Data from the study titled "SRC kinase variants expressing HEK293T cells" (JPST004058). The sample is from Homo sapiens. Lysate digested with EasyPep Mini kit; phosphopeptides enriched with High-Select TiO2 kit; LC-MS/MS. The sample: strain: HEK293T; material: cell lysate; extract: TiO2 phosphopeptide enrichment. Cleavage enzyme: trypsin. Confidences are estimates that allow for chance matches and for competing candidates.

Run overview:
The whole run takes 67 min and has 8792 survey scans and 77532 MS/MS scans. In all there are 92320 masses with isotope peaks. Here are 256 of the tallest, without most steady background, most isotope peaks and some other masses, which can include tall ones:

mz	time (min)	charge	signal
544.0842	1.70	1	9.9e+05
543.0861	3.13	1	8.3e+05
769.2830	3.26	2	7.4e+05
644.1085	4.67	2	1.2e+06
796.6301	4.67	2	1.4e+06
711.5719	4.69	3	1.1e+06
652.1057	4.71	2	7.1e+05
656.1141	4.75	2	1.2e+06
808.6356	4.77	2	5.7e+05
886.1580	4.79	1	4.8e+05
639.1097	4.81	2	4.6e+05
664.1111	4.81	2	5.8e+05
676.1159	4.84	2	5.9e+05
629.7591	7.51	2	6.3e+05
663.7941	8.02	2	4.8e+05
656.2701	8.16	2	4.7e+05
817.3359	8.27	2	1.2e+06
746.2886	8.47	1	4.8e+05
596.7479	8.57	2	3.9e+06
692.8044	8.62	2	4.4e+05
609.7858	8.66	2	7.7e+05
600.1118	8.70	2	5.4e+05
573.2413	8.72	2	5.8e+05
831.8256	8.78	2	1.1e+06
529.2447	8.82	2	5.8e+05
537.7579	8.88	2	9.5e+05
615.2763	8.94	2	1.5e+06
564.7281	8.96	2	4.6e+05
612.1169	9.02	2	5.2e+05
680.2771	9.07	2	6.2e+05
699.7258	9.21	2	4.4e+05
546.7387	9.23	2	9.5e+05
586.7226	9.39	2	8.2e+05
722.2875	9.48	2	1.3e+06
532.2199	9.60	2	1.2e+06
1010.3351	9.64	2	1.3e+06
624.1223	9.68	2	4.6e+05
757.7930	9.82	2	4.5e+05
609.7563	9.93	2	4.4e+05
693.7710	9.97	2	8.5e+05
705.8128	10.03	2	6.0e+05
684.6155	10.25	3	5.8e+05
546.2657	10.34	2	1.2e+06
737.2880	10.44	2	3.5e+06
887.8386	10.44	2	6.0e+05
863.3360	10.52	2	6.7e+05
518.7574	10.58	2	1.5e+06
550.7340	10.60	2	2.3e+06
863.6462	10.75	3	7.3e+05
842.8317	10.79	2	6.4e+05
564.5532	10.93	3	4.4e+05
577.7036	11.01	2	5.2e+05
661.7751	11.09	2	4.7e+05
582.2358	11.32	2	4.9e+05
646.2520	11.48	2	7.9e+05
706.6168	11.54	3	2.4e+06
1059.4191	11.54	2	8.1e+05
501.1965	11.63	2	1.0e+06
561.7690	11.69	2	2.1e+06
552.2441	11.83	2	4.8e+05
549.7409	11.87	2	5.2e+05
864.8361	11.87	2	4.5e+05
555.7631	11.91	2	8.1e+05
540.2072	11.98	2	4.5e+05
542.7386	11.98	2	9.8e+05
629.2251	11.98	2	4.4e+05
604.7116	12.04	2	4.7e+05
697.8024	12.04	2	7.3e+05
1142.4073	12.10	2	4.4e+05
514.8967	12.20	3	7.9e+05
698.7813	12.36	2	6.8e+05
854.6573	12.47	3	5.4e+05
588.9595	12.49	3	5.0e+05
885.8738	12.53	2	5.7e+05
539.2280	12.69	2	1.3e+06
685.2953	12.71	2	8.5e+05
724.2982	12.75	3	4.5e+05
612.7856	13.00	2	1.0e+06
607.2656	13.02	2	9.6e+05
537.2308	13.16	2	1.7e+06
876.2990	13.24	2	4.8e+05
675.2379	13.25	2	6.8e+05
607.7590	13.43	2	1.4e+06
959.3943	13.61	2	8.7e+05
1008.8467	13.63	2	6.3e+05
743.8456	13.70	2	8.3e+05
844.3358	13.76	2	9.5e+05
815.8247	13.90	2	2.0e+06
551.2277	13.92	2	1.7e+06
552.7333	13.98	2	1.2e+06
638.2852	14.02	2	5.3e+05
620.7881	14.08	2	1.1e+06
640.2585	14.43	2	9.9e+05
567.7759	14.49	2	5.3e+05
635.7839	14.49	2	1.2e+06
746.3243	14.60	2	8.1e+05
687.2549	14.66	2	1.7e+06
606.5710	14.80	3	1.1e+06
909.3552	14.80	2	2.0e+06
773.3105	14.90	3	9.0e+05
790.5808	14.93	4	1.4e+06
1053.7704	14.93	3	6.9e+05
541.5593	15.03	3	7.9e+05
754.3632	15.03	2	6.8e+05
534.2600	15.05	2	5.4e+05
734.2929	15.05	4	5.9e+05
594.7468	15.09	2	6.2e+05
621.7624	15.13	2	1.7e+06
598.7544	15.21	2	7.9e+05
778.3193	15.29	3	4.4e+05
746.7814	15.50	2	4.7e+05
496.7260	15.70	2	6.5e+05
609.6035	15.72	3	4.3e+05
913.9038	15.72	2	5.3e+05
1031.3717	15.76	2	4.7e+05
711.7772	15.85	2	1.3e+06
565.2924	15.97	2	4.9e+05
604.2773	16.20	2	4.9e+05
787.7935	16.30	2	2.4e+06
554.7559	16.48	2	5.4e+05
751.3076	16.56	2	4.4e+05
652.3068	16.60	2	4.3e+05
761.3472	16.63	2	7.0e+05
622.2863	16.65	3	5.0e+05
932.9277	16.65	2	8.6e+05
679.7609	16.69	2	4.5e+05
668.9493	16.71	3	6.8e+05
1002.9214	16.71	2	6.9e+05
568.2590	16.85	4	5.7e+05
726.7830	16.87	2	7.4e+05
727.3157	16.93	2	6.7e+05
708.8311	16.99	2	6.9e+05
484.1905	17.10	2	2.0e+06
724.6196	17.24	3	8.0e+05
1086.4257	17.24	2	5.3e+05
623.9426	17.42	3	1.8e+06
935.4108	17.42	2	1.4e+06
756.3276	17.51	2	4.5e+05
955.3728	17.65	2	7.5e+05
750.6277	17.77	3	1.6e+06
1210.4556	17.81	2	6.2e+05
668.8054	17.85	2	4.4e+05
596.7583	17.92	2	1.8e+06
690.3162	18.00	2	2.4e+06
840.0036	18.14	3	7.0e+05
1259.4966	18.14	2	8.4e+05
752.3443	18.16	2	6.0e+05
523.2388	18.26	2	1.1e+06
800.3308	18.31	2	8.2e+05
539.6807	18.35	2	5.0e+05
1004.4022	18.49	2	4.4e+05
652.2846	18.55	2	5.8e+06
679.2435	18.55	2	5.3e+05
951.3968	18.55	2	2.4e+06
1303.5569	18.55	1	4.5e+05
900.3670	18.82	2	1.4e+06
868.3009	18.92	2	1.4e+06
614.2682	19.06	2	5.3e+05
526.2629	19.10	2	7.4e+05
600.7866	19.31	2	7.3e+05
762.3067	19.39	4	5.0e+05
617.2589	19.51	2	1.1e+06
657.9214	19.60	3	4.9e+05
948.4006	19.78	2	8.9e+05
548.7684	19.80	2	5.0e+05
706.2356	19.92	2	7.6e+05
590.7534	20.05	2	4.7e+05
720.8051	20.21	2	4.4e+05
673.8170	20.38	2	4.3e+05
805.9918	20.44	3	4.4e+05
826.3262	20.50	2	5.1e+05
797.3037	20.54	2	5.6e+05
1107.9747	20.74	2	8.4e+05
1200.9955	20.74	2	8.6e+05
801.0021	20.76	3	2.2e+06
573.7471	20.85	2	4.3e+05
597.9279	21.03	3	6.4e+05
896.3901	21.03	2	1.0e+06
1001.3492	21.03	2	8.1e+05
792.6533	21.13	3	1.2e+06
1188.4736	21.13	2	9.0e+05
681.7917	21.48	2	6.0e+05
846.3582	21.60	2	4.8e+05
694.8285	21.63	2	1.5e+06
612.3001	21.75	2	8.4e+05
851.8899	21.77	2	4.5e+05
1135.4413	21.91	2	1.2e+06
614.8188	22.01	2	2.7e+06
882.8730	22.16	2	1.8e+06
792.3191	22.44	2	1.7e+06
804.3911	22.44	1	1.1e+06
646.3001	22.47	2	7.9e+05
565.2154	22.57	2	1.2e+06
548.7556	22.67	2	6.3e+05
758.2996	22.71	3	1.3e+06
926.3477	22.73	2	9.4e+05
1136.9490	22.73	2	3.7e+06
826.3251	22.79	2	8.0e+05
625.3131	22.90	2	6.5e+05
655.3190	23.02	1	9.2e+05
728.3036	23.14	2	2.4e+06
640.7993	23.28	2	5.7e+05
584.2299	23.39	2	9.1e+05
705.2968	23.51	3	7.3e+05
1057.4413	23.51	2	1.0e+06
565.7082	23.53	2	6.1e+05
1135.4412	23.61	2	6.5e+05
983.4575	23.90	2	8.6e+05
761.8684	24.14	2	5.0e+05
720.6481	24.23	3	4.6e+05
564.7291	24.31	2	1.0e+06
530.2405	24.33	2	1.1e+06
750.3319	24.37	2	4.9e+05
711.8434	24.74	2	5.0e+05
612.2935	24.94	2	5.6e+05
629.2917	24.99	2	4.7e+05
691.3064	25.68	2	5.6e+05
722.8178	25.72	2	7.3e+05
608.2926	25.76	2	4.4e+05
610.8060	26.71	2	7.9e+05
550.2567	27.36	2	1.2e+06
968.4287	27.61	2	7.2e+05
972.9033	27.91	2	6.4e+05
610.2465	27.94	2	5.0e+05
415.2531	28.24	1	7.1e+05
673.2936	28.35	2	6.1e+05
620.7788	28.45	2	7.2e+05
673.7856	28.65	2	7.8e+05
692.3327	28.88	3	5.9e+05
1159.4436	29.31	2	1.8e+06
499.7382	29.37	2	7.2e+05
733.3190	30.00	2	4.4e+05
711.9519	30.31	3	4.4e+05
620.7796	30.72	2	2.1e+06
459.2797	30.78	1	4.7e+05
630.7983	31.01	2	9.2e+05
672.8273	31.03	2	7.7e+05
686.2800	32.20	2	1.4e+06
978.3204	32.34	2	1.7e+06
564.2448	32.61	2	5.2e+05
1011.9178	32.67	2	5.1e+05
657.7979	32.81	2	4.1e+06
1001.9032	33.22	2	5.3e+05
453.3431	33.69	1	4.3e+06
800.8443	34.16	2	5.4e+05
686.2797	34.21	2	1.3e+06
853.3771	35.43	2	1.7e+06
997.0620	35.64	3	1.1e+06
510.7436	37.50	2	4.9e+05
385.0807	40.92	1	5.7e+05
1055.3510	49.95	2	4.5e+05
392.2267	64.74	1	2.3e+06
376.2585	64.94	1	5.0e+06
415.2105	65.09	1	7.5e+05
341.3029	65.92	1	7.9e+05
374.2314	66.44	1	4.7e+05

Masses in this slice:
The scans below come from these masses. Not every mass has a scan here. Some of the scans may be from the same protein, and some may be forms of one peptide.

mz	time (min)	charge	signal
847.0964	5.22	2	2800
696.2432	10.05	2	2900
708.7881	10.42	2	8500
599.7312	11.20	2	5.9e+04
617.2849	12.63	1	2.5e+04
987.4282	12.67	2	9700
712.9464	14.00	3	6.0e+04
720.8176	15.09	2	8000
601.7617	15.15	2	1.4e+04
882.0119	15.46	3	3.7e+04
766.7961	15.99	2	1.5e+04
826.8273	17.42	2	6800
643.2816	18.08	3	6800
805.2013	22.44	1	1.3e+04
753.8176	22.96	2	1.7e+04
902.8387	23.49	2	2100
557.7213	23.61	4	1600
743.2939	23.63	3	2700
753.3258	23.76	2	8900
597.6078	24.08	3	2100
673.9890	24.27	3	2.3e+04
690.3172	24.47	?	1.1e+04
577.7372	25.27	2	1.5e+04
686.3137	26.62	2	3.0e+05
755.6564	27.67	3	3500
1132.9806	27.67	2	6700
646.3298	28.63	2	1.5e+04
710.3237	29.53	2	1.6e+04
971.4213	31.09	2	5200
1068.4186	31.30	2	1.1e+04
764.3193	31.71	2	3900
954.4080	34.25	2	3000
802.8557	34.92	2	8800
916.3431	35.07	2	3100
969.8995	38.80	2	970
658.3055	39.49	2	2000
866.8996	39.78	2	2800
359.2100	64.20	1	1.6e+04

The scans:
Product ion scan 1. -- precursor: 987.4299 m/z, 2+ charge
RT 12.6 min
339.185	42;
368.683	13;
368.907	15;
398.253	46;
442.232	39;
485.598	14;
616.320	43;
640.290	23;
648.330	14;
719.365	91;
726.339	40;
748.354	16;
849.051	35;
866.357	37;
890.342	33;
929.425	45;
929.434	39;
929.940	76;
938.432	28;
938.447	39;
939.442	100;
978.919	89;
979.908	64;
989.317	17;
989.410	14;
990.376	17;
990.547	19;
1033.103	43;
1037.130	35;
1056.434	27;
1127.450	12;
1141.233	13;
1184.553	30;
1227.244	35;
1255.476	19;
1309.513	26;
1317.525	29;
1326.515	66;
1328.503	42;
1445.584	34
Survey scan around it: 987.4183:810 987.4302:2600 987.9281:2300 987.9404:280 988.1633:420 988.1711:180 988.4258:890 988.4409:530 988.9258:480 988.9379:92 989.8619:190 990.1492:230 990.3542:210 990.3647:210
Candidates:
#1 LEQASGASSS[+79.9663]QEAGSSQAAK [more likely than not]
#2 LEQASGAS[+79.9663]SSQEAGSSQAAK [less likely]
#3 LEQASGASS[+79.9663]SQEAGSSQAAK [less likely]
From: tRNA-splicing endonuclease subunit Sen34 (TSEN34, Q9BSV6)
Peak labels, taking the likeliest candidate: {"648.33": "y(7)", "719.37": "y(8)", "1317.53": "y(13)", "1445.58": "y(15)", "866.36": "y(18)(2+)", "442.23": "b(4)", "1255.48": "b(12)", "1326.52": "b(13)", "640.29": "b(7)-NH3", "726.34": "b(8)-H2O", "938.43": "precursor-H3PO4(2+)"}

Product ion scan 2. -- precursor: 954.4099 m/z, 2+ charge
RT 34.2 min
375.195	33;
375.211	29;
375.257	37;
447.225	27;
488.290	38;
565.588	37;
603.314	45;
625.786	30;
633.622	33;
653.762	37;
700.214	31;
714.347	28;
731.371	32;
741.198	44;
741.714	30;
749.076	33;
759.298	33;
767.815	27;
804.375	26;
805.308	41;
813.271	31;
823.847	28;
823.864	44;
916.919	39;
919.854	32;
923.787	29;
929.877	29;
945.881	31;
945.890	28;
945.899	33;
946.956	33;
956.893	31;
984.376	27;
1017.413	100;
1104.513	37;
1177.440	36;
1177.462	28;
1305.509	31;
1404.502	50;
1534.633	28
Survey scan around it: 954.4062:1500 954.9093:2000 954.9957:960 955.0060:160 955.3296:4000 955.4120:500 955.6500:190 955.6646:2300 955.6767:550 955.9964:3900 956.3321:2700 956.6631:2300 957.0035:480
Candidates:
#1 NFILDQC[+57.0215]NVY[+79.9663]NSGQR [highly likely]
#2 NFILDQC[+57.0215]NVYNS[+79.9663]GQR [less likely]
From: Heterogeneous nuclear ribonucleoprotein U-like protein 2 (HNRNPUL2, Q1KMD3)
Peak labels, taking the likeliest candidate: {"447.23": "y(4)", "1017.41": "y(8)", "1177.44": "y(9)", "1305.51": "y(10)", "823.85": "y(13)(2+)", "375.20": "b(3)", "488.29": "b(4)", "603.31": "b(5)", "731.37": "b(6)", "1104.51": "b(9)", "714.35": "b(6)-NH3", "945.90": "precursor-NH3(2+)"}

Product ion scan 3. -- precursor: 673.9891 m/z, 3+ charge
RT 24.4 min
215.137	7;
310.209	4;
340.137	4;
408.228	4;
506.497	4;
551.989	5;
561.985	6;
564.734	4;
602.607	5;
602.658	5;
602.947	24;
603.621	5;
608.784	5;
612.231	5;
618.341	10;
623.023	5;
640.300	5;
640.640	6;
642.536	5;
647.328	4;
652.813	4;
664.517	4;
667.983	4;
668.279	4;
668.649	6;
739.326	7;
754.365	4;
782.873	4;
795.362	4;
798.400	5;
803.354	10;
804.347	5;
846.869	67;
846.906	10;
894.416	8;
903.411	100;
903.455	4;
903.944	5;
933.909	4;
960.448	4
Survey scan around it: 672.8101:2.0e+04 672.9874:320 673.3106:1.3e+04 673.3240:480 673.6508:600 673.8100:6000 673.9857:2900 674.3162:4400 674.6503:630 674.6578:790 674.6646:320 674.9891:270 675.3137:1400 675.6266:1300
Candidates:
#1 TLLSESSSQSSKS[+79.9663]PSLSSK [more likely than not]
#2 TLLSESSSQSS[+79.9663]KSPSLSSK [less likely]
#3 TLLSESSSQS[+79.9663]SKSPSLSSK [less likely]
From: Ubiquitin carboxyl-terminal hydrolase 24 (USP24, Q9UPU5), if the peptide is right
Peak labels, taking the likeliest candidate: {"618.34": "y(6)", "803.35": "y(15)(2+)", "846.87": "y(16)(2+)", "903.41": "y(17)(2+)", "602.61": "y(17)(3+)", "640.30": "y(18)(3+)", "215.14": "b(2)", "754.37": "y(15)-H3PO4(2+)", "894.42": "y(17)-H2O(2+)", "310.21": "b(3)-H2O", "652.81": "b(13)-H3PO4(2+)", "667.98": "precursor-H2O(3+)", "640.64": "y(18)(3+) 13C"}

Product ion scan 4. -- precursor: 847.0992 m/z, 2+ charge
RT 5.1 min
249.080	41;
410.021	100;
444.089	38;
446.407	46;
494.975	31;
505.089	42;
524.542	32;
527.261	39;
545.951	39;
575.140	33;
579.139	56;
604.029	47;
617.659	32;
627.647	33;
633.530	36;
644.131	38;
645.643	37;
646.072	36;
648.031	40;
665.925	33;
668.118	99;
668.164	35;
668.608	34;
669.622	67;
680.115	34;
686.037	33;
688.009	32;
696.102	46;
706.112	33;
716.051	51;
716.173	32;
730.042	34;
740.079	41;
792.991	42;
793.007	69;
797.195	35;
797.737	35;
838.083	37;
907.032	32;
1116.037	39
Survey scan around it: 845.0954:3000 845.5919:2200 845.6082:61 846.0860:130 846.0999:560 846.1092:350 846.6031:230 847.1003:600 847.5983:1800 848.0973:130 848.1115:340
Candidates: unidentified

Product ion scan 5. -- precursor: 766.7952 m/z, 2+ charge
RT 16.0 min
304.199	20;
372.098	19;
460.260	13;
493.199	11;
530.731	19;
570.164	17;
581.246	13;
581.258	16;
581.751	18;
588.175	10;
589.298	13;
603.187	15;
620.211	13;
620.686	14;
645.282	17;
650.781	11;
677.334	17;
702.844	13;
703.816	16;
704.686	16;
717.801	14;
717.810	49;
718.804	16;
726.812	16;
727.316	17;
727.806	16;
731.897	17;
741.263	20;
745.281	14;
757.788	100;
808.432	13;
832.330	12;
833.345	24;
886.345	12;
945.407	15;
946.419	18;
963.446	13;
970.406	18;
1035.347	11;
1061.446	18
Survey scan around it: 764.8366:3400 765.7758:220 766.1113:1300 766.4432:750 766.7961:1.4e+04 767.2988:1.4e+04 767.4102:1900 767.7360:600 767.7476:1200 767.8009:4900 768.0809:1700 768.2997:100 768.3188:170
Candidates:
#1 Y[+79.9663]QTDLY[+79.9663]ERER [almost certain]
From: Peptidyl-prolyl cis-trans isomerase-like 4 (PPIL4, Q8WUA2)
Peak labels: {"460.26": "y(3)", "589.30": "y(4)", "832.33": "y(5)", "945.41": "y(6)", "530.73": "y(7)(2+)", "581.25": "y(8)(2+)", "645.28": "y(9)(2+)", "372.10": "b(2)", "588.18": "b(4)", "570.16": "b(4)-H2O", "717.81": "precursor-H3PO4(2+)", "757.79": "precursor-H2O(2+)", "581.75": "y(8)(2+) 13C"}

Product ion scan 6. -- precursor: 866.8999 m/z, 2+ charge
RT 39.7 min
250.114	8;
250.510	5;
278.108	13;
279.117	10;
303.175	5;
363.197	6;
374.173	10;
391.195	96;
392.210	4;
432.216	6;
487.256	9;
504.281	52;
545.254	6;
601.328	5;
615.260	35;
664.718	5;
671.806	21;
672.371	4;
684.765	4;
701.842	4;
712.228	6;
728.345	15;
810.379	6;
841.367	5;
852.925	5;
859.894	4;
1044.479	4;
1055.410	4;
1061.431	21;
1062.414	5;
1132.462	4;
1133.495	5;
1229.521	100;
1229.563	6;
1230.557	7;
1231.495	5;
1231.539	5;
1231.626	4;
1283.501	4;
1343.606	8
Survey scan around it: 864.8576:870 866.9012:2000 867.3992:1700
Candidates:
#1 NYLLPAGY[+79.9663]SLEEQR [highly likely]
From: TP53-binding protein 1 (TP53BP1, Q12888)
Peak labels: {"303.18": "y(2)", "432.22": "y(3)", "1061.43": "y(8)", "1132.46": "y(9)", "1229.52": "y(10)", "615.26": "y(10)(2+)", "671.81": "y(11)(2+)", "728.35": "y(12)(2+)", "278.11": "b(2)", "391.20": "b(3)", "504.28": "b(4)", "601.33": "b(5)", "672.37": "b(6)", "374.17": "b(3)-NH3", "487.26": "b(4)-NH3", "250.11": "a(2)", "363.20": "a(3)"}

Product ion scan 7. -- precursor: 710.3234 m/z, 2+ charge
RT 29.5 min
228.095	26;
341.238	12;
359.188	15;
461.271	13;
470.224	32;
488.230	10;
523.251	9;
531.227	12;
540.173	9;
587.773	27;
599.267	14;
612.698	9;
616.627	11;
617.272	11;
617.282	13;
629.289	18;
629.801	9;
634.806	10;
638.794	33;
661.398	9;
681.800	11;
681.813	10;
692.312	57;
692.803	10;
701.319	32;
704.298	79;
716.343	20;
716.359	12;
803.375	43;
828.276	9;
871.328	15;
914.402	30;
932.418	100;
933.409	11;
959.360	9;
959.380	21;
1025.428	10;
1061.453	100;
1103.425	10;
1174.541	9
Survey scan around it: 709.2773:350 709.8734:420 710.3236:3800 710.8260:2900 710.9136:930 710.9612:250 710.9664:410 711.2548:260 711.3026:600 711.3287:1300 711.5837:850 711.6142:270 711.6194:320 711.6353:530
Candidates:
#1 GSTLEEVY[+79.9663]GSVAK [almost certain]
From: DNA polymerase epsilon catalytic subunit A (POLE, Q07864)
Peak labels: {"461.27": "y(5)", "704.30": "y(6)", "803.38": "y(7)", "932.42": "y(8)", "1061.45": "y(9)", "531.23": "y(9)(2+)", "1174.54": "y(10)", "587.77": "y(10)(2+)", "681.81": "y(12)(2+)", "359.19": "b(4)", "488.23": "b(5)", "617.28": "b(6)", "716.34": "b(7)", "959.38": "b(8)", "1103.43": "b(10)", "914.40": "y(8)-H2O", "629.29": "y(11)-H2O(2+)", "228.10": "b(3)-H2O", "470.22": "b(5)-H2O", "599.27": "b(6)-H2O", "701.32": "precursor-H2O(2+)"}

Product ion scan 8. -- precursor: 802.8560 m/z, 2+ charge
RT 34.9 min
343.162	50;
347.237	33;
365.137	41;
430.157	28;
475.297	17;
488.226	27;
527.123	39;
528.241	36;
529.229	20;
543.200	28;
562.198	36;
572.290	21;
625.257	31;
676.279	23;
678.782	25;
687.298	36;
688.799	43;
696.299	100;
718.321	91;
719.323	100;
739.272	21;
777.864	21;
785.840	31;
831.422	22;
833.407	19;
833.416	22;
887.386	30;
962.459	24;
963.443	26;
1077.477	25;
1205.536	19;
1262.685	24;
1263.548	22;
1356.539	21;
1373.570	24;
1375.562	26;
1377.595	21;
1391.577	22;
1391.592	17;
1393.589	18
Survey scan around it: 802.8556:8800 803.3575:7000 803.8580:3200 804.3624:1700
Candidates:
#1 NVEGQDMLY[+79.9663]QSLK [highly likely]
From: AP-2 complex subunit beta (AP2B1, P63010) (or a close relative)
Peak labels: {"718.32": "y(5)", "962.46": "y(7)", "1077.48": "y(8)", "1205.54": "y(9)", "1391.59": "y(11)", "696.30": "y(11)(2+)", "343.16": "b(3)", "528.24": "b(5)", "887.39": "b(8)", "1373.57": "y(11)-H2O", "687.30": "y(11)-H2O(2+)", "625.26": "b(6)-H2O", "430.16": "EGQD internal"}

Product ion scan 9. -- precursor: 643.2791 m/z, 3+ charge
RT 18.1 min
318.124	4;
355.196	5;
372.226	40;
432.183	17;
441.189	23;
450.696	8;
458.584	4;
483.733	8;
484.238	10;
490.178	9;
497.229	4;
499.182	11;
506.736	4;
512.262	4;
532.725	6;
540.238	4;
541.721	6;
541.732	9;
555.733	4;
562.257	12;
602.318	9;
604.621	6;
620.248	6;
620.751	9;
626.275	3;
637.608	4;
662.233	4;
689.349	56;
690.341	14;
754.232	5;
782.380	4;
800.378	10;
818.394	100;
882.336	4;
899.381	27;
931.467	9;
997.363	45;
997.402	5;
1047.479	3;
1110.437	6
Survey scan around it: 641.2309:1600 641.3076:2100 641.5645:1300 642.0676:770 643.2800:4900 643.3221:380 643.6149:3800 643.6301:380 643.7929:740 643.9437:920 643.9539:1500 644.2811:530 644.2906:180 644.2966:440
Candidates:
#1 SRPTS[+79.9663]EGSDIESTEPQK [less likely]
#2 S[+79.9663]RPTSEGSDIESTEPQK [less likely]
#3 SRPT[+79.9663]SEGSDIESTEPQK [less likely]
#4 SRPTSEGS[+79.9663]DIESTEPQK [less likely]
From: La-related protein 7 (LARP7, Q4G0J3)
Peak labels, taking the likeliest candidate: {"372.23": "y(3)", "602.32": "y(5)", "689.35": "y(6)", "818.39": "y(7)", "931.47": "y(8)", "882.34": "b(8)", "997.36": "b(9)", "499.18": "b(9)(2+)", "1110.44": "b(10)", "555.73": "b(10)(2+)", "620.25": "b(11)(2+)", "355.20": "y(3)-NH3", "484.24": "y(4)-NH3", "800.38": "y(7)-H2O", "899.38": "b(9)-H3PO4", "490.18": "b(9)-H2O(2+)", "506.74": "b(10)-H3PO4(2+)", "637.61": "precursor-NH3(3+)", "620.75": "b(11)(2+) 13C"}

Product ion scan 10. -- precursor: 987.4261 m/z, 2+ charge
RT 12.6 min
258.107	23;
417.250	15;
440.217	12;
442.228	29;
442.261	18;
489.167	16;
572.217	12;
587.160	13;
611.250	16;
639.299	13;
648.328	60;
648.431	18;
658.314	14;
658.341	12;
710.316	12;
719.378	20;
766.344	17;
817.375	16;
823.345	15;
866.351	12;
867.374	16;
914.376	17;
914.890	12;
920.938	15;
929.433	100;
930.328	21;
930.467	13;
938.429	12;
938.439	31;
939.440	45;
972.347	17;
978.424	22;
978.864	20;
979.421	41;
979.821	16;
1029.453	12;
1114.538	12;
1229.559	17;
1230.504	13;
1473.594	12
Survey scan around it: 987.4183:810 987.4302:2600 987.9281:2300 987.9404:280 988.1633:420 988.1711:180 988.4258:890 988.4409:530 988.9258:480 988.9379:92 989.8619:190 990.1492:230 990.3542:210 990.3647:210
Candidates:
#1 LEQASGASSS[+79.9663]QEAGSSQAAK [about even]
#2 LEQASGASS[+79.9663]SQEAGSSQAAK [less likely]
#3 LEQASGAS[+79.9663]SSQEAGSSQAAK [less likely]
From: tRNA-splicing endonuclease subunit Sen34 (TSEN34, Q9BSV6)
Peak labels, taking the likeliest candidate: {"417.25": "y(4)", "648.33": "y(7)", "719.38": "y(8)", "1230.50": "y(12)", "866.35": "y(18)(2+)", "442.23": "b(4)", "817.38": "y(18)-H3PO4(2+)", "639.30": "b(7)-H2O", "938.44": "precursor-H3PO4(2+)", "978.42": "precursor-H2O(2+)", "258.11": "EAG internal"}

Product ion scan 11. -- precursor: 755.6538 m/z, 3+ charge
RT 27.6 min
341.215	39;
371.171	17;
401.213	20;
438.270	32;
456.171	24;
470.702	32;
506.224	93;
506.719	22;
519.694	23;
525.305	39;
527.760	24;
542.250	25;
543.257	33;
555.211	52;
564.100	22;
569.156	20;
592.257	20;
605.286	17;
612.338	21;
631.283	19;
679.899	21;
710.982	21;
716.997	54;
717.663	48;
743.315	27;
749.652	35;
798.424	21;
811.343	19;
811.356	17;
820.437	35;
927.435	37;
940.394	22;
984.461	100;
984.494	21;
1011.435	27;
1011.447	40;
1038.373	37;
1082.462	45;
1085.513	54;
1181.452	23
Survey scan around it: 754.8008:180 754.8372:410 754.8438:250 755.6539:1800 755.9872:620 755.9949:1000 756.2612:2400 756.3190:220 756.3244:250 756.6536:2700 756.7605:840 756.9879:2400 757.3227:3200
Candidates:
#1 [+42.0106]-S[+79.9663]DEREVAEAATGEDASSPPPK [almost certain]
From: Synaptic vesicle membrane protein VAT-1 homolog (VAT1, Q99536)
Peak labels: {"341.22": "y(3)", "438.27": "y(4)", "525.31": "y(5)", "612.34": "y(6)", "927.44": "y(9)", "984.46": "y(10)", "1085.51": "y(11)", "543.26": "y(11)(2+)", "1038.37": "b(8)", "519.69": "b(8)(2+)", "555.21": "b(9)(2+)", "605.29": "y(13)-H2O(2+)", "811.36": "b(7)-H3PO4", "940.39": "b(8)-H3PO4", "470.70": "b(8)-H3PO4(2+)", "1011.44": "b(9)-H3PO4", "506.22": "b(9)-H3PO4(2+)", "1082.46": "b(10)-H3PO4", "592.26": "b(11)-H3PO4(2+)", "749.65": "precursor-H2O(3+)"}

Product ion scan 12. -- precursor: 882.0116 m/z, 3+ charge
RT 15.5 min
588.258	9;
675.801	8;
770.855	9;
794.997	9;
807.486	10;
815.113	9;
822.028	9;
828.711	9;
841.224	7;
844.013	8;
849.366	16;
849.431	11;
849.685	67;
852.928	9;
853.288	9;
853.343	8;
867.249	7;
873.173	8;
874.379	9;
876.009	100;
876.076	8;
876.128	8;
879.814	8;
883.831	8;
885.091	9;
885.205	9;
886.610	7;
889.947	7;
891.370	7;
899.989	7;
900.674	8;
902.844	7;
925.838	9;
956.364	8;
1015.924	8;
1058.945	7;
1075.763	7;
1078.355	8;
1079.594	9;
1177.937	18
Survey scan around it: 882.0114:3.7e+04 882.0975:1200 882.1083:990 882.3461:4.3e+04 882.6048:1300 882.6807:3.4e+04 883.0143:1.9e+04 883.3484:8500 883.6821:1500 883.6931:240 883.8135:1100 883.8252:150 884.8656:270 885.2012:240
Candidates:
#1 EGEAAGGDHETESTS[+79.9663]DKETDIDDR [less likely]
#2 EGEAAGGDHETESTSDKET[+79.9663]DIDDR [less likely]
#3 EGEAAGGDHETES[+79.9663]TSDKETDIDDR [less likely]
From: Phosphatidate cytidylyltransferase 1 (CDS1, Q92903), if the peptide is right
Peak labels, taking the likeliest candidate: {"1177.94": "b(22)(2+)", "588.26": "y(10)-H3PO4(2+)", "849.37": "precursor-H3PO4(3+)", "876.01": "precursor-H2O(3+)"}

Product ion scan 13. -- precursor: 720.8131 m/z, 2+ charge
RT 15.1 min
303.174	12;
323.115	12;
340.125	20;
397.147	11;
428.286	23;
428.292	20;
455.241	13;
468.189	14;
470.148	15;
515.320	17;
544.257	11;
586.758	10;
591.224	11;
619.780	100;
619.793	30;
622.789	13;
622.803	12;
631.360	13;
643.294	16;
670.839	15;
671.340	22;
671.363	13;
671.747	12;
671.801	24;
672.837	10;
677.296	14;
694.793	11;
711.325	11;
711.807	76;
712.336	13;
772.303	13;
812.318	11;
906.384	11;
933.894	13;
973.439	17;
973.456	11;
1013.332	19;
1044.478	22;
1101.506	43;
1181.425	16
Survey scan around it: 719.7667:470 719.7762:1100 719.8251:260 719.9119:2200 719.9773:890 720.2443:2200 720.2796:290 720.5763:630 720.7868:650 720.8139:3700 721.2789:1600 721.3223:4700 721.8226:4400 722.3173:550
Candidates:
#1 SDHGAY[+79.9663]SQSPAIK [almost certain]
From: DDB1- and CUL4-associated factor 1 (DCAF1, Q9Y4B6)
Peak labels: {"428.29": "y(4)", "515.32": "y(5)", "973.44": "y(8)", "1044.48": "y(9)", "1101.51": "y(10)", "619.78": "y(11)(2+)", "677.30": "y(12)(2+)", "340.13": "b(3)", "397.15": "b(4)", "468.19": "b(5)", "1013.33": "b(9)", "1181.43": "b(11)", "591.22": "b(11)(2+)", "711.81": "precursor-H2O(2+)"}

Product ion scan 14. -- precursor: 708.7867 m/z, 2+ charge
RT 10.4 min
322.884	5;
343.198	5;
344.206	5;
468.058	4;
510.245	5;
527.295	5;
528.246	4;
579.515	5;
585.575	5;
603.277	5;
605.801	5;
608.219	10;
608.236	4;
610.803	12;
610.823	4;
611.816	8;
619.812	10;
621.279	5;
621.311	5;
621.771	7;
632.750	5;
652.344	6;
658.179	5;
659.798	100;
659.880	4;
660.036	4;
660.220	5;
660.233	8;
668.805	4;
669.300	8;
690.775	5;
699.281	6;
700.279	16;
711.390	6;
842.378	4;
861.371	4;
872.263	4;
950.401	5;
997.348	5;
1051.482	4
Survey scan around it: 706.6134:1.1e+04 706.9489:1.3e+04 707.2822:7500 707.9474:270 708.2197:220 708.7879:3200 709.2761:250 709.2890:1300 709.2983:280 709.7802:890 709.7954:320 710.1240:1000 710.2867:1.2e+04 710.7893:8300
Candidates:
#1 S[+79.9663]RSQS[+79.9663]PSPSPAR [less likely]
#2 SRS[+79.9663]QS[+79.9663]PSPSPAR [less likely]
#3 SRSQS[+79.9663]PS[+79.9663]PSPAR [less likely]
#4 S[+79.9663]RSQSPS[+79.9663]PSPAR [less likely]
From: CLK4-associating serine/arginine rich protein (CLASRP, Q8N2M8), if the peptide is right
Peak labels, taking the likeliest candidate: {"527.30": "y(5)", "711.39": "y(7)", "608.22": "b(5)-H3PO4", "872.26": "b(7)-H2O", "659.80": "precursor-H3PO4(2+)", "700.28": "precursor-NH3(2+)"}

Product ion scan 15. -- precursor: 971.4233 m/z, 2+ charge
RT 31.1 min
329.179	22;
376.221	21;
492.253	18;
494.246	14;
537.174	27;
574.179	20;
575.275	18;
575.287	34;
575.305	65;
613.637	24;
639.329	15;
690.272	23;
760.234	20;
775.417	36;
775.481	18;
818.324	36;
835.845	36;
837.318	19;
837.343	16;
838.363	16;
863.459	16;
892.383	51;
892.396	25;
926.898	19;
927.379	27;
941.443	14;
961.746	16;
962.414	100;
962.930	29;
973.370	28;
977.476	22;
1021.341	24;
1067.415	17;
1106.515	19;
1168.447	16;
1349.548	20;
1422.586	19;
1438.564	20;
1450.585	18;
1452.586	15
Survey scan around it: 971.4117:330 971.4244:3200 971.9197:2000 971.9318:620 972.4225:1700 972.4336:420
Candidates:
#1 ASIGYTY[+79.9663]EDSTVAEVEK [almost certain]
From: CLK4-associating serine/arginine rich protein (CLASRP, Q8N2M8)
Peak labels: {"575.31": "y(5)", "775.42": "y(7)", "977.48": "y(9)", "1106.52": "y(10)", "1349.55": "y(11)", "1450.59": "y(12)", "835.85": "y(14)(2+)", "892.38": "y(15)(2+)", "329.18": "b(4)", "492.25": "b(5)", "1438.56": "b(13)", "926.90": "y(16)-H2O(2+)", "927.38": "y(16)-NH3(2+)", "575.29": "b(6)-H2O", "818.32": "b(7)-H2O", "962.41": "precursor-H2O(2+)"}

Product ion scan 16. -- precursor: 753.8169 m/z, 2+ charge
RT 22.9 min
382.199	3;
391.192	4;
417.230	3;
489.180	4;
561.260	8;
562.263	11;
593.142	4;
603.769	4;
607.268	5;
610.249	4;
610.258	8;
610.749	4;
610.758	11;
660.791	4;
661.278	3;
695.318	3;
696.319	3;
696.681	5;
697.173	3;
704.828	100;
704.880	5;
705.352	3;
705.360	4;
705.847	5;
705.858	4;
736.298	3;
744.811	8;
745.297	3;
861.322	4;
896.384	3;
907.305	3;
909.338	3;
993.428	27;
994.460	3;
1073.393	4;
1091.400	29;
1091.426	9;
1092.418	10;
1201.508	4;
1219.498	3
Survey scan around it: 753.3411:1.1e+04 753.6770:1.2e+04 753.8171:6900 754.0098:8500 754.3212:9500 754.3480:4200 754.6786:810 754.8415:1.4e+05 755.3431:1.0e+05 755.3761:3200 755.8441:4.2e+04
Candidates:
#1 WTKPSSFS[+79.9663]DSER [about even]
#2 WTKPSS[+79.9663]FSDSER [less likely]
#3 WTKPS[+79.9663]SFSDSER [less likely]
From: LEM domain-containing protein 2 (LEMD2, Q8NC56)
Peak labels, taking the likeliest candidate: {"391.19": "y(3)", "907.31": "y(7)", "1091.40": "y(9)", "1219.50": "y(10)", "610.26": "y(10)(2+)", "896.38": "y(8)-H3PO4", "993.43": "y(9)-H3PO4", "1073.39": "y(9)-H2O", "561.26": "y(10)-H3PO4(2+)", "704.83": "precursor-H3PO4(2+)", "744.81": "precursor-H2O(2+)", "745.30": "precursor-NH3(2+)", "610.76": "y(10)(2+) 13C"}

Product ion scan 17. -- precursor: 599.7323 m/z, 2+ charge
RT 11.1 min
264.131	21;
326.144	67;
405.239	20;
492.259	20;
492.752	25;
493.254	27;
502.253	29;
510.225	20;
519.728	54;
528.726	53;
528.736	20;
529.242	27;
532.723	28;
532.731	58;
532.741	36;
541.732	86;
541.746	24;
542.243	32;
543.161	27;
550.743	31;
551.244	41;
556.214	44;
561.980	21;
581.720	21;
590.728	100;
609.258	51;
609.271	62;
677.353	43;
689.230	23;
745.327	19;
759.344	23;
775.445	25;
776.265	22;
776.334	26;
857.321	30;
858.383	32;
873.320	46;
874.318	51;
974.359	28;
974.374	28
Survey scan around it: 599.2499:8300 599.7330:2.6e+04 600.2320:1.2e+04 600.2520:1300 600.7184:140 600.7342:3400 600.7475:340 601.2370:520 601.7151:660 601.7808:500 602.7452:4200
Candidates:
#1 SHTPSPT[+79.9663]S[+79.9663]PK [about even]
#2 SHTPS[+79.9663]PTS[+79.9663]PK [less likely]
From: Adenylyl cyclase-associated protein 2 (CAP2, P40123)
Peak labels, taking the likeliest candidate: {"689.23": "y(5)", "776.27": "y(6)", "873.32": "y(7)", "974.36": "y(8)", "556.21": "y(9)(2+)", "326.14": "b(3)", "510.23": "b(5)", "857.32": "b(8)-H3PO4", "550.74": "precursor-H3PO4(2+)", "590.73": "precursor-H2O(2+)", "551.24": "precursor-H3PO4(2+) 13C", "874.32": "y(7) 13C"}

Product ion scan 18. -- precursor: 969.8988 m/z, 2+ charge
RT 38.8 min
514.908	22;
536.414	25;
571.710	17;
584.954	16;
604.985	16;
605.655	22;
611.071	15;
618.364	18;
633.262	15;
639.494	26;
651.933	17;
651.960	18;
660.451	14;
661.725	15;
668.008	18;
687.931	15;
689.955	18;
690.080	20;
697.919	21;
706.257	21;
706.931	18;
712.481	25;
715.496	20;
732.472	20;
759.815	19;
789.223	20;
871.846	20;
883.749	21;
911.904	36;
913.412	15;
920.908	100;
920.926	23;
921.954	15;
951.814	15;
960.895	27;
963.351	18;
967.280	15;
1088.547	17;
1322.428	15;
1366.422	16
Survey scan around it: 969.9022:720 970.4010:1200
Candidates:
#1 RSS[+79.9663]WSS[+79.9663]DEGIGEVLEK [less likely]
#2 RS[+79.9663]SWSS[+79.9663]DEGIGEVLEK [less likely]
#3 RSSWS[+79.9663]S[+79.9663]DEGIGEVLEK [less likely]
#4 RS[+79.9663]S[+79.9663]WSSDEGIGEVLEK [less likely]
From: Transmembrane protein 94 (TMEM94, Q12767), if the peptide is right
Peak labels, taking the likeliest candidate: {"1088.55": "y(10)", "1322.43": "b(11)", "661.73": "b(11)(2+)", "920.91": "precursor-H3PO4(2+)", "960.90": "precursor-H2O(2+)"}

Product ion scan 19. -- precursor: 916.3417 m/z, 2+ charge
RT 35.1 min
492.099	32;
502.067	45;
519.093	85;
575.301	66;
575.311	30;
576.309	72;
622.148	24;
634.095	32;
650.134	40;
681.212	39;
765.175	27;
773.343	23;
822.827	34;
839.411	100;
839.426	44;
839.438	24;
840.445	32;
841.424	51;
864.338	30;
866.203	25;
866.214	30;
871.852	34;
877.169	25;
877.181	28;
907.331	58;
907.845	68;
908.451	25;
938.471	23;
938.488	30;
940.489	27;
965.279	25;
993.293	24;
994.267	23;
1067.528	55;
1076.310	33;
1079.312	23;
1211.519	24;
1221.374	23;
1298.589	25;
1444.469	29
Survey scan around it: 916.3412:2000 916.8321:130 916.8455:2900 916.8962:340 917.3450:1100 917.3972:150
Candidates:
#1 C[+57.0215]DY[+79.9663]MDEVTYGELEK [highly likely]
From: Heterogeneous nuclear ribonucleoprotein U-like protein 2 (HNRNPUL2, Q1KMD3)
Peak labels: {"575.30": "y(5)", "839.41": "y(7)", "938.49": "y(8)", "1067.53": "y(9)", "519.09": "b(3)", "650.13": "b(4)", "765.18": "b(5)", "993.29": "b(7)", "1076.31": "b(8)-H2O", "965.28": "a(7)", "907.33": "precursor-H2O(2+)", "907.85": "precursor-NH3(2+)"}

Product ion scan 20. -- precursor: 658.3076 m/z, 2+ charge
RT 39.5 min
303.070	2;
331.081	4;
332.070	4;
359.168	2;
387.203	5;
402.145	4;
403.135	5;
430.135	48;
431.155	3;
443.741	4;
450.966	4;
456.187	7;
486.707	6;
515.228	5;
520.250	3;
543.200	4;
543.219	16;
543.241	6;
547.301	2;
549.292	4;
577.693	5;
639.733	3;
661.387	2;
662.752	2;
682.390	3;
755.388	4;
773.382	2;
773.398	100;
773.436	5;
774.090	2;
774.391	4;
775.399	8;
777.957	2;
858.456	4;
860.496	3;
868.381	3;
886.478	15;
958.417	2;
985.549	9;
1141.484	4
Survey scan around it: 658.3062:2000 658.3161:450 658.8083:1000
Candidates:
#1 SY[+79.9663]VLPEVIC[+57.0215]R [highly likely]
From: DNA polymerase epsilon catalytic subunit A (POLE, Q07864)
Peak labels: {"547.30": "y(4)", "773.40": "y(6)", "387.20": "y(6)(2+)", "886.48": "y(7)", "443.74": "y(7)(2+)", "985.55": "y(8)", "430.14": "b(3)", "543.22": "b(4)", "868.38": "b(7)", "1141.48": "b(9)", "755.39": "y(6)-H2O", "303.07": "a(2)", "402.15": "a(3)", "515.23": "a(4)", "456.19": "Y[+79.9663]VL internal"}

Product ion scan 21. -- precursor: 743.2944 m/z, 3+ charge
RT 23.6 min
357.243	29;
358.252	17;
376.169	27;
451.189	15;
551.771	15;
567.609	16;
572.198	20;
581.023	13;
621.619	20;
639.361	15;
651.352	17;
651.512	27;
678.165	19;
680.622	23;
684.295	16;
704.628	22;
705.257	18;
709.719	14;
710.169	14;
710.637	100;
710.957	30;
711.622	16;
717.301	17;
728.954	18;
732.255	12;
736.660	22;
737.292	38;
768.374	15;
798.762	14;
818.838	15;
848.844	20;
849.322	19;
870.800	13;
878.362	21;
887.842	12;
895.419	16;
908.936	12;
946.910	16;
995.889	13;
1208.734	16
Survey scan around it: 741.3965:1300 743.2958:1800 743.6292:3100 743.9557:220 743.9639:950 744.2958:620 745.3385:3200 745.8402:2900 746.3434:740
Candidates:
#1 THHC[+57.0215]S[+79.9663]EEKEDEDYMPIK [more likely than not]
#2 T[+79.9663]HHC[+57.0215]SEEKEDEDYMPIK [less likely]
From: Peptidyl-prolyl cis-trans isomerase-like 4 (PPIL4, Q8WUA2)
Peak labels, taking the likeliest candidate: {"357.24": "y(3)", "651.35": "y(5)", "895.42": "y(7)", "376.17": "b(3)", "870.80": "b(13)(2+)", "710.64": "precursor-H3PO4(3+)", "737.29": "precursor-H2O(3+)"}

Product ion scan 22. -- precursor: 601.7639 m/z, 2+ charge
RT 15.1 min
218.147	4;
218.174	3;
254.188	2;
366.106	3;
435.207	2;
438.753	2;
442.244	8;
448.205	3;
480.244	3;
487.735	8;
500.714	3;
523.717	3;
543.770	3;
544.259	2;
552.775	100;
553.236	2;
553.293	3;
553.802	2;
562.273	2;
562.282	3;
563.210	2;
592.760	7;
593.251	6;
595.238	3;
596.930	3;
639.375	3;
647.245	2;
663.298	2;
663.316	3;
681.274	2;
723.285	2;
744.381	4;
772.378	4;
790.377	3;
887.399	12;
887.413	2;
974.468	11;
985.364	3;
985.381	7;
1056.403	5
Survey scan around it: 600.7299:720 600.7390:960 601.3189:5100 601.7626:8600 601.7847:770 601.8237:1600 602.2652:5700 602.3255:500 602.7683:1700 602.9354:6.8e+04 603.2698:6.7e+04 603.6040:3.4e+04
Candidates:
#1 RVADNS[+79.9663]FDAK [almost certain]
From: Nucleolar and coiled-body phosphoprotein 1 (NOLC1, Q14978)
Peak labels: {"218.15": "y(2)", "480.24": "y(4)", "647.25": "y(5)", "523.72": "y(9)(2+)", "442.24": "b(4)", "723.29": "b(6)", "985.38": "b(8)", "1056.40": "b(9)", "663.32": "y(6)-H3PO4", "772.38": "b(7)-H3PO4", "887.40": "b(8)-H3PO4", "552.78": "precursor-H3PO4(2+)", "592.76": "precursor-H2O(2+)", "593.25": "precursor-NH3(2+)"}

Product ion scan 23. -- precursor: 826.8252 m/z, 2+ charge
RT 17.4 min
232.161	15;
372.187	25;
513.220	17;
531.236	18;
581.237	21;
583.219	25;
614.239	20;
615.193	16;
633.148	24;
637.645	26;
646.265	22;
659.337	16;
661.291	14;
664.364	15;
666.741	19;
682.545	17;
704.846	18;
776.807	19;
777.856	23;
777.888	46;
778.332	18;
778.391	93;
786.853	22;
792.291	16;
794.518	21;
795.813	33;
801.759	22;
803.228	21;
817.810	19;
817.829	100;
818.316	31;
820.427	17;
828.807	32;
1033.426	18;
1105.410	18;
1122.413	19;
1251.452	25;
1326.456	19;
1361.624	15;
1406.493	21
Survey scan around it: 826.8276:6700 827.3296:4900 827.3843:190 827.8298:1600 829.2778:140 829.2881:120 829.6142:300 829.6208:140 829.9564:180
Candidates:
#1 TKGDEEEY[+79.9663]WNSSK [highly likely]
From: Spermatogenesis-defective protein 39 homolog (VIPAS39, Q9H9C1)
Peak labels: {"1122.41": "y(8)", "1251.45": "y(9)", "531.24": "b(5)", "666.74": "b(10)(2+)", "1406.49": "y(11)-NH3", "513.22": "b(5)-H2O", "817.83": "precursor-H2O(2+)", "818.32": "precursor-NH3(2+)"}

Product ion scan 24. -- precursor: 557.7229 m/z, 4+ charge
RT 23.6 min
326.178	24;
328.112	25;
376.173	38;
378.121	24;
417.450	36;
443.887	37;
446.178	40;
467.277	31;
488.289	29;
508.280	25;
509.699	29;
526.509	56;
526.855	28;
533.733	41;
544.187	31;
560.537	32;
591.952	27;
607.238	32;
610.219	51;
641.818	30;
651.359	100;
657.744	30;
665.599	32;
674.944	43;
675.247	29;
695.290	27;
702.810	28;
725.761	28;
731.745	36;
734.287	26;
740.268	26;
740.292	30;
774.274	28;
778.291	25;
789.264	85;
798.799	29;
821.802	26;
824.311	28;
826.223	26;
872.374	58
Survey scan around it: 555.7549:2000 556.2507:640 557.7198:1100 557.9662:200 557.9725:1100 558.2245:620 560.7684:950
Candidates:
#1 THHC[+57.0215]S[+79.9663]EEKEDEDYMPIK [more likely than not]
#2 T[+79.9663]HHC[+57.0215]SEEKEDEDYMPIK [less likely]
From: Peptidyl-prolyl cis-trans isomerase-like 4 (PPIL4, Q8WUA2)
Peak labels, taking the likeliest candidate: {"488.29": "y(4)", "651.36": "y(5)", "326.18": "y(5)(2+)", "376.17": "b(3)", "731.75": "b(11)(2+)", "789.26": "b(12)(2+)", "526.51": "b(12)(3+)", "740.27": "b(12)-H3PO4(2+)", "821.80": "b(13)-H3PO4(2+)"}

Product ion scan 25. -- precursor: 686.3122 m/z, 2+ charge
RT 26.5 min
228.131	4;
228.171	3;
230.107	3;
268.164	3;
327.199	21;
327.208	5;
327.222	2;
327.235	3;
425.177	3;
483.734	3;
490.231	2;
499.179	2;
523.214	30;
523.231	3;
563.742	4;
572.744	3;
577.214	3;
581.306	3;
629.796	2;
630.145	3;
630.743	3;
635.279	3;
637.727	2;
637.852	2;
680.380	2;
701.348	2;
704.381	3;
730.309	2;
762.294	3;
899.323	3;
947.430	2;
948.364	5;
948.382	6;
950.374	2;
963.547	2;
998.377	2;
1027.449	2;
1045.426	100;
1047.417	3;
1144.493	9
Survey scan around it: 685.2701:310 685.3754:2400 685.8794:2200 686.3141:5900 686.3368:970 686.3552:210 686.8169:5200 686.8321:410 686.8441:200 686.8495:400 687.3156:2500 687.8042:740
Candidates:
#1 NLVPGESVY[+79.9663]GEK [more likely than not]
#2 NLVPGES[+79.9663]VYGEK [less likely]
From: rRNA 2'-O-methyltransferase fibrillarin (FBL, P22087)
Peak labels, taking the likeliest candidate: {"762.29": "y(6)", "948.36": "y(8)", "1045.43": "y(9)", "523.21": "y(9)(2+)", "1144.49": "y(10)", "572.74": "y(10)(2+)", "228.13": "b(2)", "327.20": "b(3)", "563.74": "y(10)-H2O(2+)"}

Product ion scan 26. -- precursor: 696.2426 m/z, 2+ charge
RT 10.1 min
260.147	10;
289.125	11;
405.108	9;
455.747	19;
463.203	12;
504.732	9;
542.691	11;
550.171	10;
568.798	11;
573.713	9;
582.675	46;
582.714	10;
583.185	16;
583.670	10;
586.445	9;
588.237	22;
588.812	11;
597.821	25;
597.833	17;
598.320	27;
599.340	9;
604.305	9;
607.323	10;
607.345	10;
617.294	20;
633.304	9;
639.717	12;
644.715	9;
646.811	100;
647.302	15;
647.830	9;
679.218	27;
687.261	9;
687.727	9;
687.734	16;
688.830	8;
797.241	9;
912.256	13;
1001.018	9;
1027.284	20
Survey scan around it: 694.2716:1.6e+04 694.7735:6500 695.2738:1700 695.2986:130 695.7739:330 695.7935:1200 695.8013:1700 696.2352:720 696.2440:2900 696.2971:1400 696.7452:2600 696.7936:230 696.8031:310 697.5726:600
Candidates:
#1 NLHDDSC[+57.0215]Y[+79.9663]C[+57.0215]K [almost certain]
From: Oxysterol-binding protein-related protein 3 (OSBPL3, Q9H4L5)
Peak labels: {"550.17": "y(3)", "912.26": "y(6)", "1027.28": "y(7)", "582.68": "y(8)(2+)", "687.73": "precursor-NH3(2+)"}

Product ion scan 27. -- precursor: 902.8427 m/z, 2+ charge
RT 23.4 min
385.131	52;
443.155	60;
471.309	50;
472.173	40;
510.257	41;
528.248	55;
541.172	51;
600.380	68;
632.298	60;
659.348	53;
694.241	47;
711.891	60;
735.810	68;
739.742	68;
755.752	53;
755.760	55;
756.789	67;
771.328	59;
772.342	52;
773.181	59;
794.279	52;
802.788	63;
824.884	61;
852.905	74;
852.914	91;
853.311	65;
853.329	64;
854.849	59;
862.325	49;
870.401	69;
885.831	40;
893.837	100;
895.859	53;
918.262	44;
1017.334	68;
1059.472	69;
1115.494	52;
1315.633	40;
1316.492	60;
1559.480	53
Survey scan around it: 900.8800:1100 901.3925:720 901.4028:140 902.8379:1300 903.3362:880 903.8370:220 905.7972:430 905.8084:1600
Candidates:
#1 EADSSS[+79.9663]DYVNM[+15.9949]DFTK [less likely]
#2 EADSS[+79.9663]SDYVNM[+15.9949]DFTK [less likely]
#3 EADS[+79.9663]SSDYVNM[+15.9949]DFTK [less likely]
From: Insulin receptor substrate 4 (IRS4, O14654)
Peak labels, taking the likeliest candidate: {"510.26": "y(4)", "771.33": "y(6)", "870.40": "y(7)", "802.79": "y(13)(2+)", "794.28": "y(13)-NH3(2+)", "385.13": "b(4)-H2O", "472.17": "b(5)-H2O", "893.84": "precursor-H2O(2+)"}

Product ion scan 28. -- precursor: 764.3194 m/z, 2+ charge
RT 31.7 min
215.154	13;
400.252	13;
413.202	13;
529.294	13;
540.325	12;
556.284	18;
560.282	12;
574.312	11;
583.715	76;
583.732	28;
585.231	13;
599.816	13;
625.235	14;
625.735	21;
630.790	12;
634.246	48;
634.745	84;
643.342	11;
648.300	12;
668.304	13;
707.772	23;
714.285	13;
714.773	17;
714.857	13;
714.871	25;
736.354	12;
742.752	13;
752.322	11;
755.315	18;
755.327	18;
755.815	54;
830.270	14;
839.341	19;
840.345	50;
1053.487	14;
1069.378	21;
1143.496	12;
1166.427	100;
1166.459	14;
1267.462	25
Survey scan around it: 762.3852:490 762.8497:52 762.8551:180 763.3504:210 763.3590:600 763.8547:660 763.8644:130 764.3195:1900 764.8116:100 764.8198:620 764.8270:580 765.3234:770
Candidates:
#1 LFTPEEY[+79.9663]EEYK [about even]
#2 LFTPEEYEEY[+79.9663]K [about even]
From: Protein FAM221A (FAM221A, A4D161)
Peak labels, taking the likeliest candidate: {"1069.38": "y(7)", "1166.43": "y(8)", "583.72": "y(8)(2+)", "1267.46": "y(9)", "634.25": "y(9)(2+)", "707.77": "y(10)(2+)", "625.24": "y(9)-H2O(2+)", "625.74": "y(9)-NH3(2+)", "755.32": "precursor-H2O(2+)", "755.82": "precursor-NH3(2+)"}

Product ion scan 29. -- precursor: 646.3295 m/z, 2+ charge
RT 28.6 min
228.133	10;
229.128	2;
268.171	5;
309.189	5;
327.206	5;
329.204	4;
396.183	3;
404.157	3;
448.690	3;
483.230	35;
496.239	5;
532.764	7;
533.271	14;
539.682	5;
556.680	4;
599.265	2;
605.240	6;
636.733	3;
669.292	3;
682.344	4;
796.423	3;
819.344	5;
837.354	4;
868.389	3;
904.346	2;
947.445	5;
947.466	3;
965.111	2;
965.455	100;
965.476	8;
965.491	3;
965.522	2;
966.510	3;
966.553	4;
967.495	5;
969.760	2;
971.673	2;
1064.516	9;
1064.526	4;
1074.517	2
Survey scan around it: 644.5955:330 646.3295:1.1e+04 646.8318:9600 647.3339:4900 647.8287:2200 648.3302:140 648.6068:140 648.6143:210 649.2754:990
Candidates:
#1 NLVPGESVYGEK [highly likely]
From: rRNA 2'-O-methyltransferase fibrillarin (FBL, P22087)
Peak labels: {"496.24": "y(4)", "682.34": "y(6)", "868.39": "y(8)", "965.46": "y(9)", "483.23": "y(9)(2+)", "1064.53": "y(10)", "532.76": "y(10)(2+)", "228.13": "b(2)", "327.21": "b(3)", "796.42": "b(8)", "947.45": "y(9)-H2O", "309.19": "b(3)-H2O"}

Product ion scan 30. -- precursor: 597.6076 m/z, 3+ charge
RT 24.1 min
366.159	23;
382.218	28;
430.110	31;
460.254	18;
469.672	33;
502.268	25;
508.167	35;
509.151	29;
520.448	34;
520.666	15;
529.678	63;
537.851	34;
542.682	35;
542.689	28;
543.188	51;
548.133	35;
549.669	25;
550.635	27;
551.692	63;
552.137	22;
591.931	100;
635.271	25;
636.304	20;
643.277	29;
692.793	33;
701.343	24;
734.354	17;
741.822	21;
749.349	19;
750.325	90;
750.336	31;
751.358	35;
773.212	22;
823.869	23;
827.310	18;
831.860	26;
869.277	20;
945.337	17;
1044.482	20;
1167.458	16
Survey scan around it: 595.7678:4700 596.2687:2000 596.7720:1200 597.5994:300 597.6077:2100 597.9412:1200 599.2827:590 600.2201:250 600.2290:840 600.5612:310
Candidates:
#1 KYVDENPLY[+79.9663]EERR [highly likely]
From: Zinc finger protein 318 (ZNF318, Q5VUA4)
Peak labels: {"460.25": "y(3)", "643.28": "y(9)(2+)", "750.33": "y(11)(2+)", "831.86": "y(12)(2+)", "749.35": "b(6)", "741.82": "y(11)-NH3(2+)", "591.93": "precursor-NH3(3+)"}

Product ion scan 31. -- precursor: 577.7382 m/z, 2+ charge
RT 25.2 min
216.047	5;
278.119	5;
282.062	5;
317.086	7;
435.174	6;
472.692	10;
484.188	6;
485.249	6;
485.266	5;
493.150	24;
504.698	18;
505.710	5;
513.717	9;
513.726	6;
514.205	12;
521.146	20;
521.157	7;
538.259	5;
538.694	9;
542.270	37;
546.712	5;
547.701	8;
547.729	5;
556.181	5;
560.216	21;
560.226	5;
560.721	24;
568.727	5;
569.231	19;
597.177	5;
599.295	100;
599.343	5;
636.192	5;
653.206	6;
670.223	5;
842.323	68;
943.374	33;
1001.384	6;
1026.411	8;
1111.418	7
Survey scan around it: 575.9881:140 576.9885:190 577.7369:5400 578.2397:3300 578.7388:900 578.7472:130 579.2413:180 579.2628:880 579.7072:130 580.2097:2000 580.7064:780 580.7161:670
Candidates: no confident match

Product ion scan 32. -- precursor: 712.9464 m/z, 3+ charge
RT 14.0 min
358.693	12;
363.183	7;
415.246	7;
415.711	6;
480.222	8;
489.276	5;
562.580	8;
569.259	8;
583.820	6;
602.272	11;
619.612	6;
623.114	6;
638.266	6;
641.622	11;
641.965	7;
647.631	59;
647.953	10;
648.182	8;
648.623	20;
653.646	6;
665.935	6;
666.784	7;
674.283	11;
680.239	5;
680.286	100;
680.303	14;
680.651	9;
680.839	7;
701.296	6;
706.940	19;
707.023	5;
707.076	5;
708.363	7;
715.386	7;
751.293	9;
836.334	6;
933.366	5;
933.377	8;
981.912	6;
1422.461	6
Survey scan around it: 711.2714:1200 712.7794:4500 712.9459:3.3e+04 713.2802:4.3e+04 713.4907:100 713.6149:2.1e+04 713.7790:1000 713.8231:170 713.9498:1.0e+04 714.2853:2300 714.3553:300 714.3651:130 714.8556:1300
Candidates:
#1 AS[+79.9663]VRGSS[+79.9663]EEDEDARTPDR [about even]
#2 ASVRGS[+79.9663]S[+79.9663]EEDEDARTPDR [about even]
From: LEM domain-containing protein 2 (LEMD2, Q8NC56)
Peak labels, taking the likeliest candidate: {"715.39": "y(6)", "415.71": "y(7)(2+)", "480.22": "y(8)(2+)", "602.27": "y(10)(2+)", "666.78": "y(11)(2+)", "638.27": "b(6)", "1422.46": "b(12)", "701.30": "y(12)-H3PO4(2+)", "836.33": "b(8)-H3PO4", "680.29": "precursor-H3PO4(3+)", "706.94": "precursor-H2O(3+)"}

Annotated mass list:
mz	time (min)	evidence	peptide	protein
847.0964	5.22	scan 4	unknown	-
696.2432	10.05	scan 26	NLHDDSC[+57.0215]Y[+79.9663]C[+57.0215]K	OSBPL3
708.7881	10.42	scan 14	S[+79.9663]RSQS[+79.9663]PSPSPAR (only a guess)	CLASRP, if the peptide is right
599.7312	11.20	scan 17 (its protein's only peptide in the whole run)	SHTPSPT[+79.9663]S[+79.9663]PK (site uncertain)	CAP2 (rests on one peptide)
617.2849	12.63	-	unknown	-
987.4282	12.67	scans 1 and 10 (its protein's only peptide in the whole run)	LEQASGASSS[+79.9663]QEAGSSQAAK (site uncertain)	TSEN34 (rests on one peptide)
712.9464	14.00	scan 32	AS[+79.9663]VRGSS[+79.9663]EEDEDARTPDR (site uncertain)	LEMD2
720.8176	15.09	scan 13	SDHGAY[+79.9663]SQSPAIK	DCAF1
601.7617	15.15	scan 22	RVADNS[+79.9663]FDAK	NOLC1
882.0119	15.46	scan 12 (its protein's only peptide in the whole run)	EGEAAGGDHETESTS[+79.9663]DKETDIDDR (only a guess)	CDS1, if the peptide is right (rests on one peptide)
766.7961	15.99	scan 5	Y[+79.9663]QTDLY[+79.9663]ERER	PPIL4
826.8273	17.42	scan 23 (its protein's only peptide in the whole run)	TKGDEEEY[+79.9663]WNSSK	VIPAS39 (rests on one peptide)
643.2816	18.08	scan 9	SRPTS[+79.9663]EGSDIESTEPQK (site uncertain)	LARP7
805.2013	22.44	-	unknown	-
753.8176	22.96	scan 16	WTKPSSFS[+79.9663]DSER (site uncertain)	LEMD2
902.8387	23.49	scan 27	EADSSS[+79.9663]DYVNM[+15.9949]DFTK (site uncertain)	IRS4
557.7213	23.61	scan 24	THHC[+57.0215]S[+79.9663]EEKEDEDYMPIK (site uncertain)	PPIL4
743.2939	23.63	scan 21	THHC[+57.0215]S[+79.9663]EEKEDEDYMPIK (site uncertain)	PPIL4
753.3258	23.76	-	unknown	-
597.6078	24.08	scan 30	KYVDENPLY[+79.9663]EERR	ZNF318
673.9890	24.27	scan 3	TLLSESSSQSSKS[+79.9663]PSLSSK (uncertain)	USP24, if the peptide is right
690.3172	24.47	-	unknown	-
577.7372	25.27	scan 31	unknown	-
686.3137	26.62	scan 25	NLVPGESVY[+79.9663]GEK (site uncertain)	FBL
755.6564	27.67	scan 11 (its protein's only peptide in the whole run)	[+42.0106]-S[+79.9663]DEREVAEAATGEDASSPPPK	VAT1 (rests on one peptide)
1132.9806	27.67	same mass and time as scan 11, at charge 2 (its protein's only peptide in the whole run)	[+42.0106]-S[+79.9663]DEREVAEAATGEDASSPPPK	VAT1 (rests on one peptide)
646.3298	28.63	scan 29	NLVPGESVYGEK	FBL
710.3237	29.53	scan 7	GSTLEEVY[+79.9663]GSVAK	POLE
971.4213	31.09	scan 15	ASIGYTY[+79.9663]EDSTVAEVEK	CLASRP
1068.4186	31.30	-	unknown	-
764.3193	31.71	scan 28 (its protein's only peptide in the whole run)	LFTPEEY[+79.9663]EEYK (site uncertain)	FAM221A (rests on one peptide)
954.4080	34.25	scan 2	NFILDQC[+57.0215]NVY[+79.9663]NSGQR (site uncertain)	HNRNPUL2
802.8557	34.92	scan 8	NVEGQDMLY[+79.9663]QSLK	AP2B1 (or a close relative)
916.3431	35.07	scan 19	C[+57.0215]DY[+79.9663]MDEVTYGELEK	HNRNPUL2
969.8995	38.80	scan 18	RSS[+79.9663]WSS[+79.9663]DEGIGEVLEK (only a guess)	TMEM94, if the peptide is right
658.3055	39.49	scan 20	SY[+79.9663]VLPEVIC[+57.0215]R	POLE
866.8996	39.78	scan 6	NYLLPAGY[+79.9663]SLEEQR	TP53BP1
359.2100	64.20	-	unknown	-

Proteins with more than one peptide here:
- Scans 2 and 19: 2 peptides of Heterogeneous nuclear ribonucleoprotein U-like protein 2 (HNRNPUL2, Q1KMD3). These scans cover residues 532-546 and 602-615 of its 747 residues.
- Scans 5, 21 and 24: 2 peptides of Peptidyl-prolyl cis-trans isomerase-like 4 (PPIL4, Q8WUA2). These scans cover residues 389-405 and 461-470 of its 492 residues.
- Scans 7 and 20: 2 peptides of DNA polymerase epsilon catalytic subunit A (POLE, Q07864). These scans cover residues 996-1008 and 2150-2159 of its 2286 residues.
- Scans 16 and 32: 2 peptides of LEM domain-containing protein 2 (LEMD2, Q8NC56). These scans cover residues 133-150 and 492-503 of its 503 residues.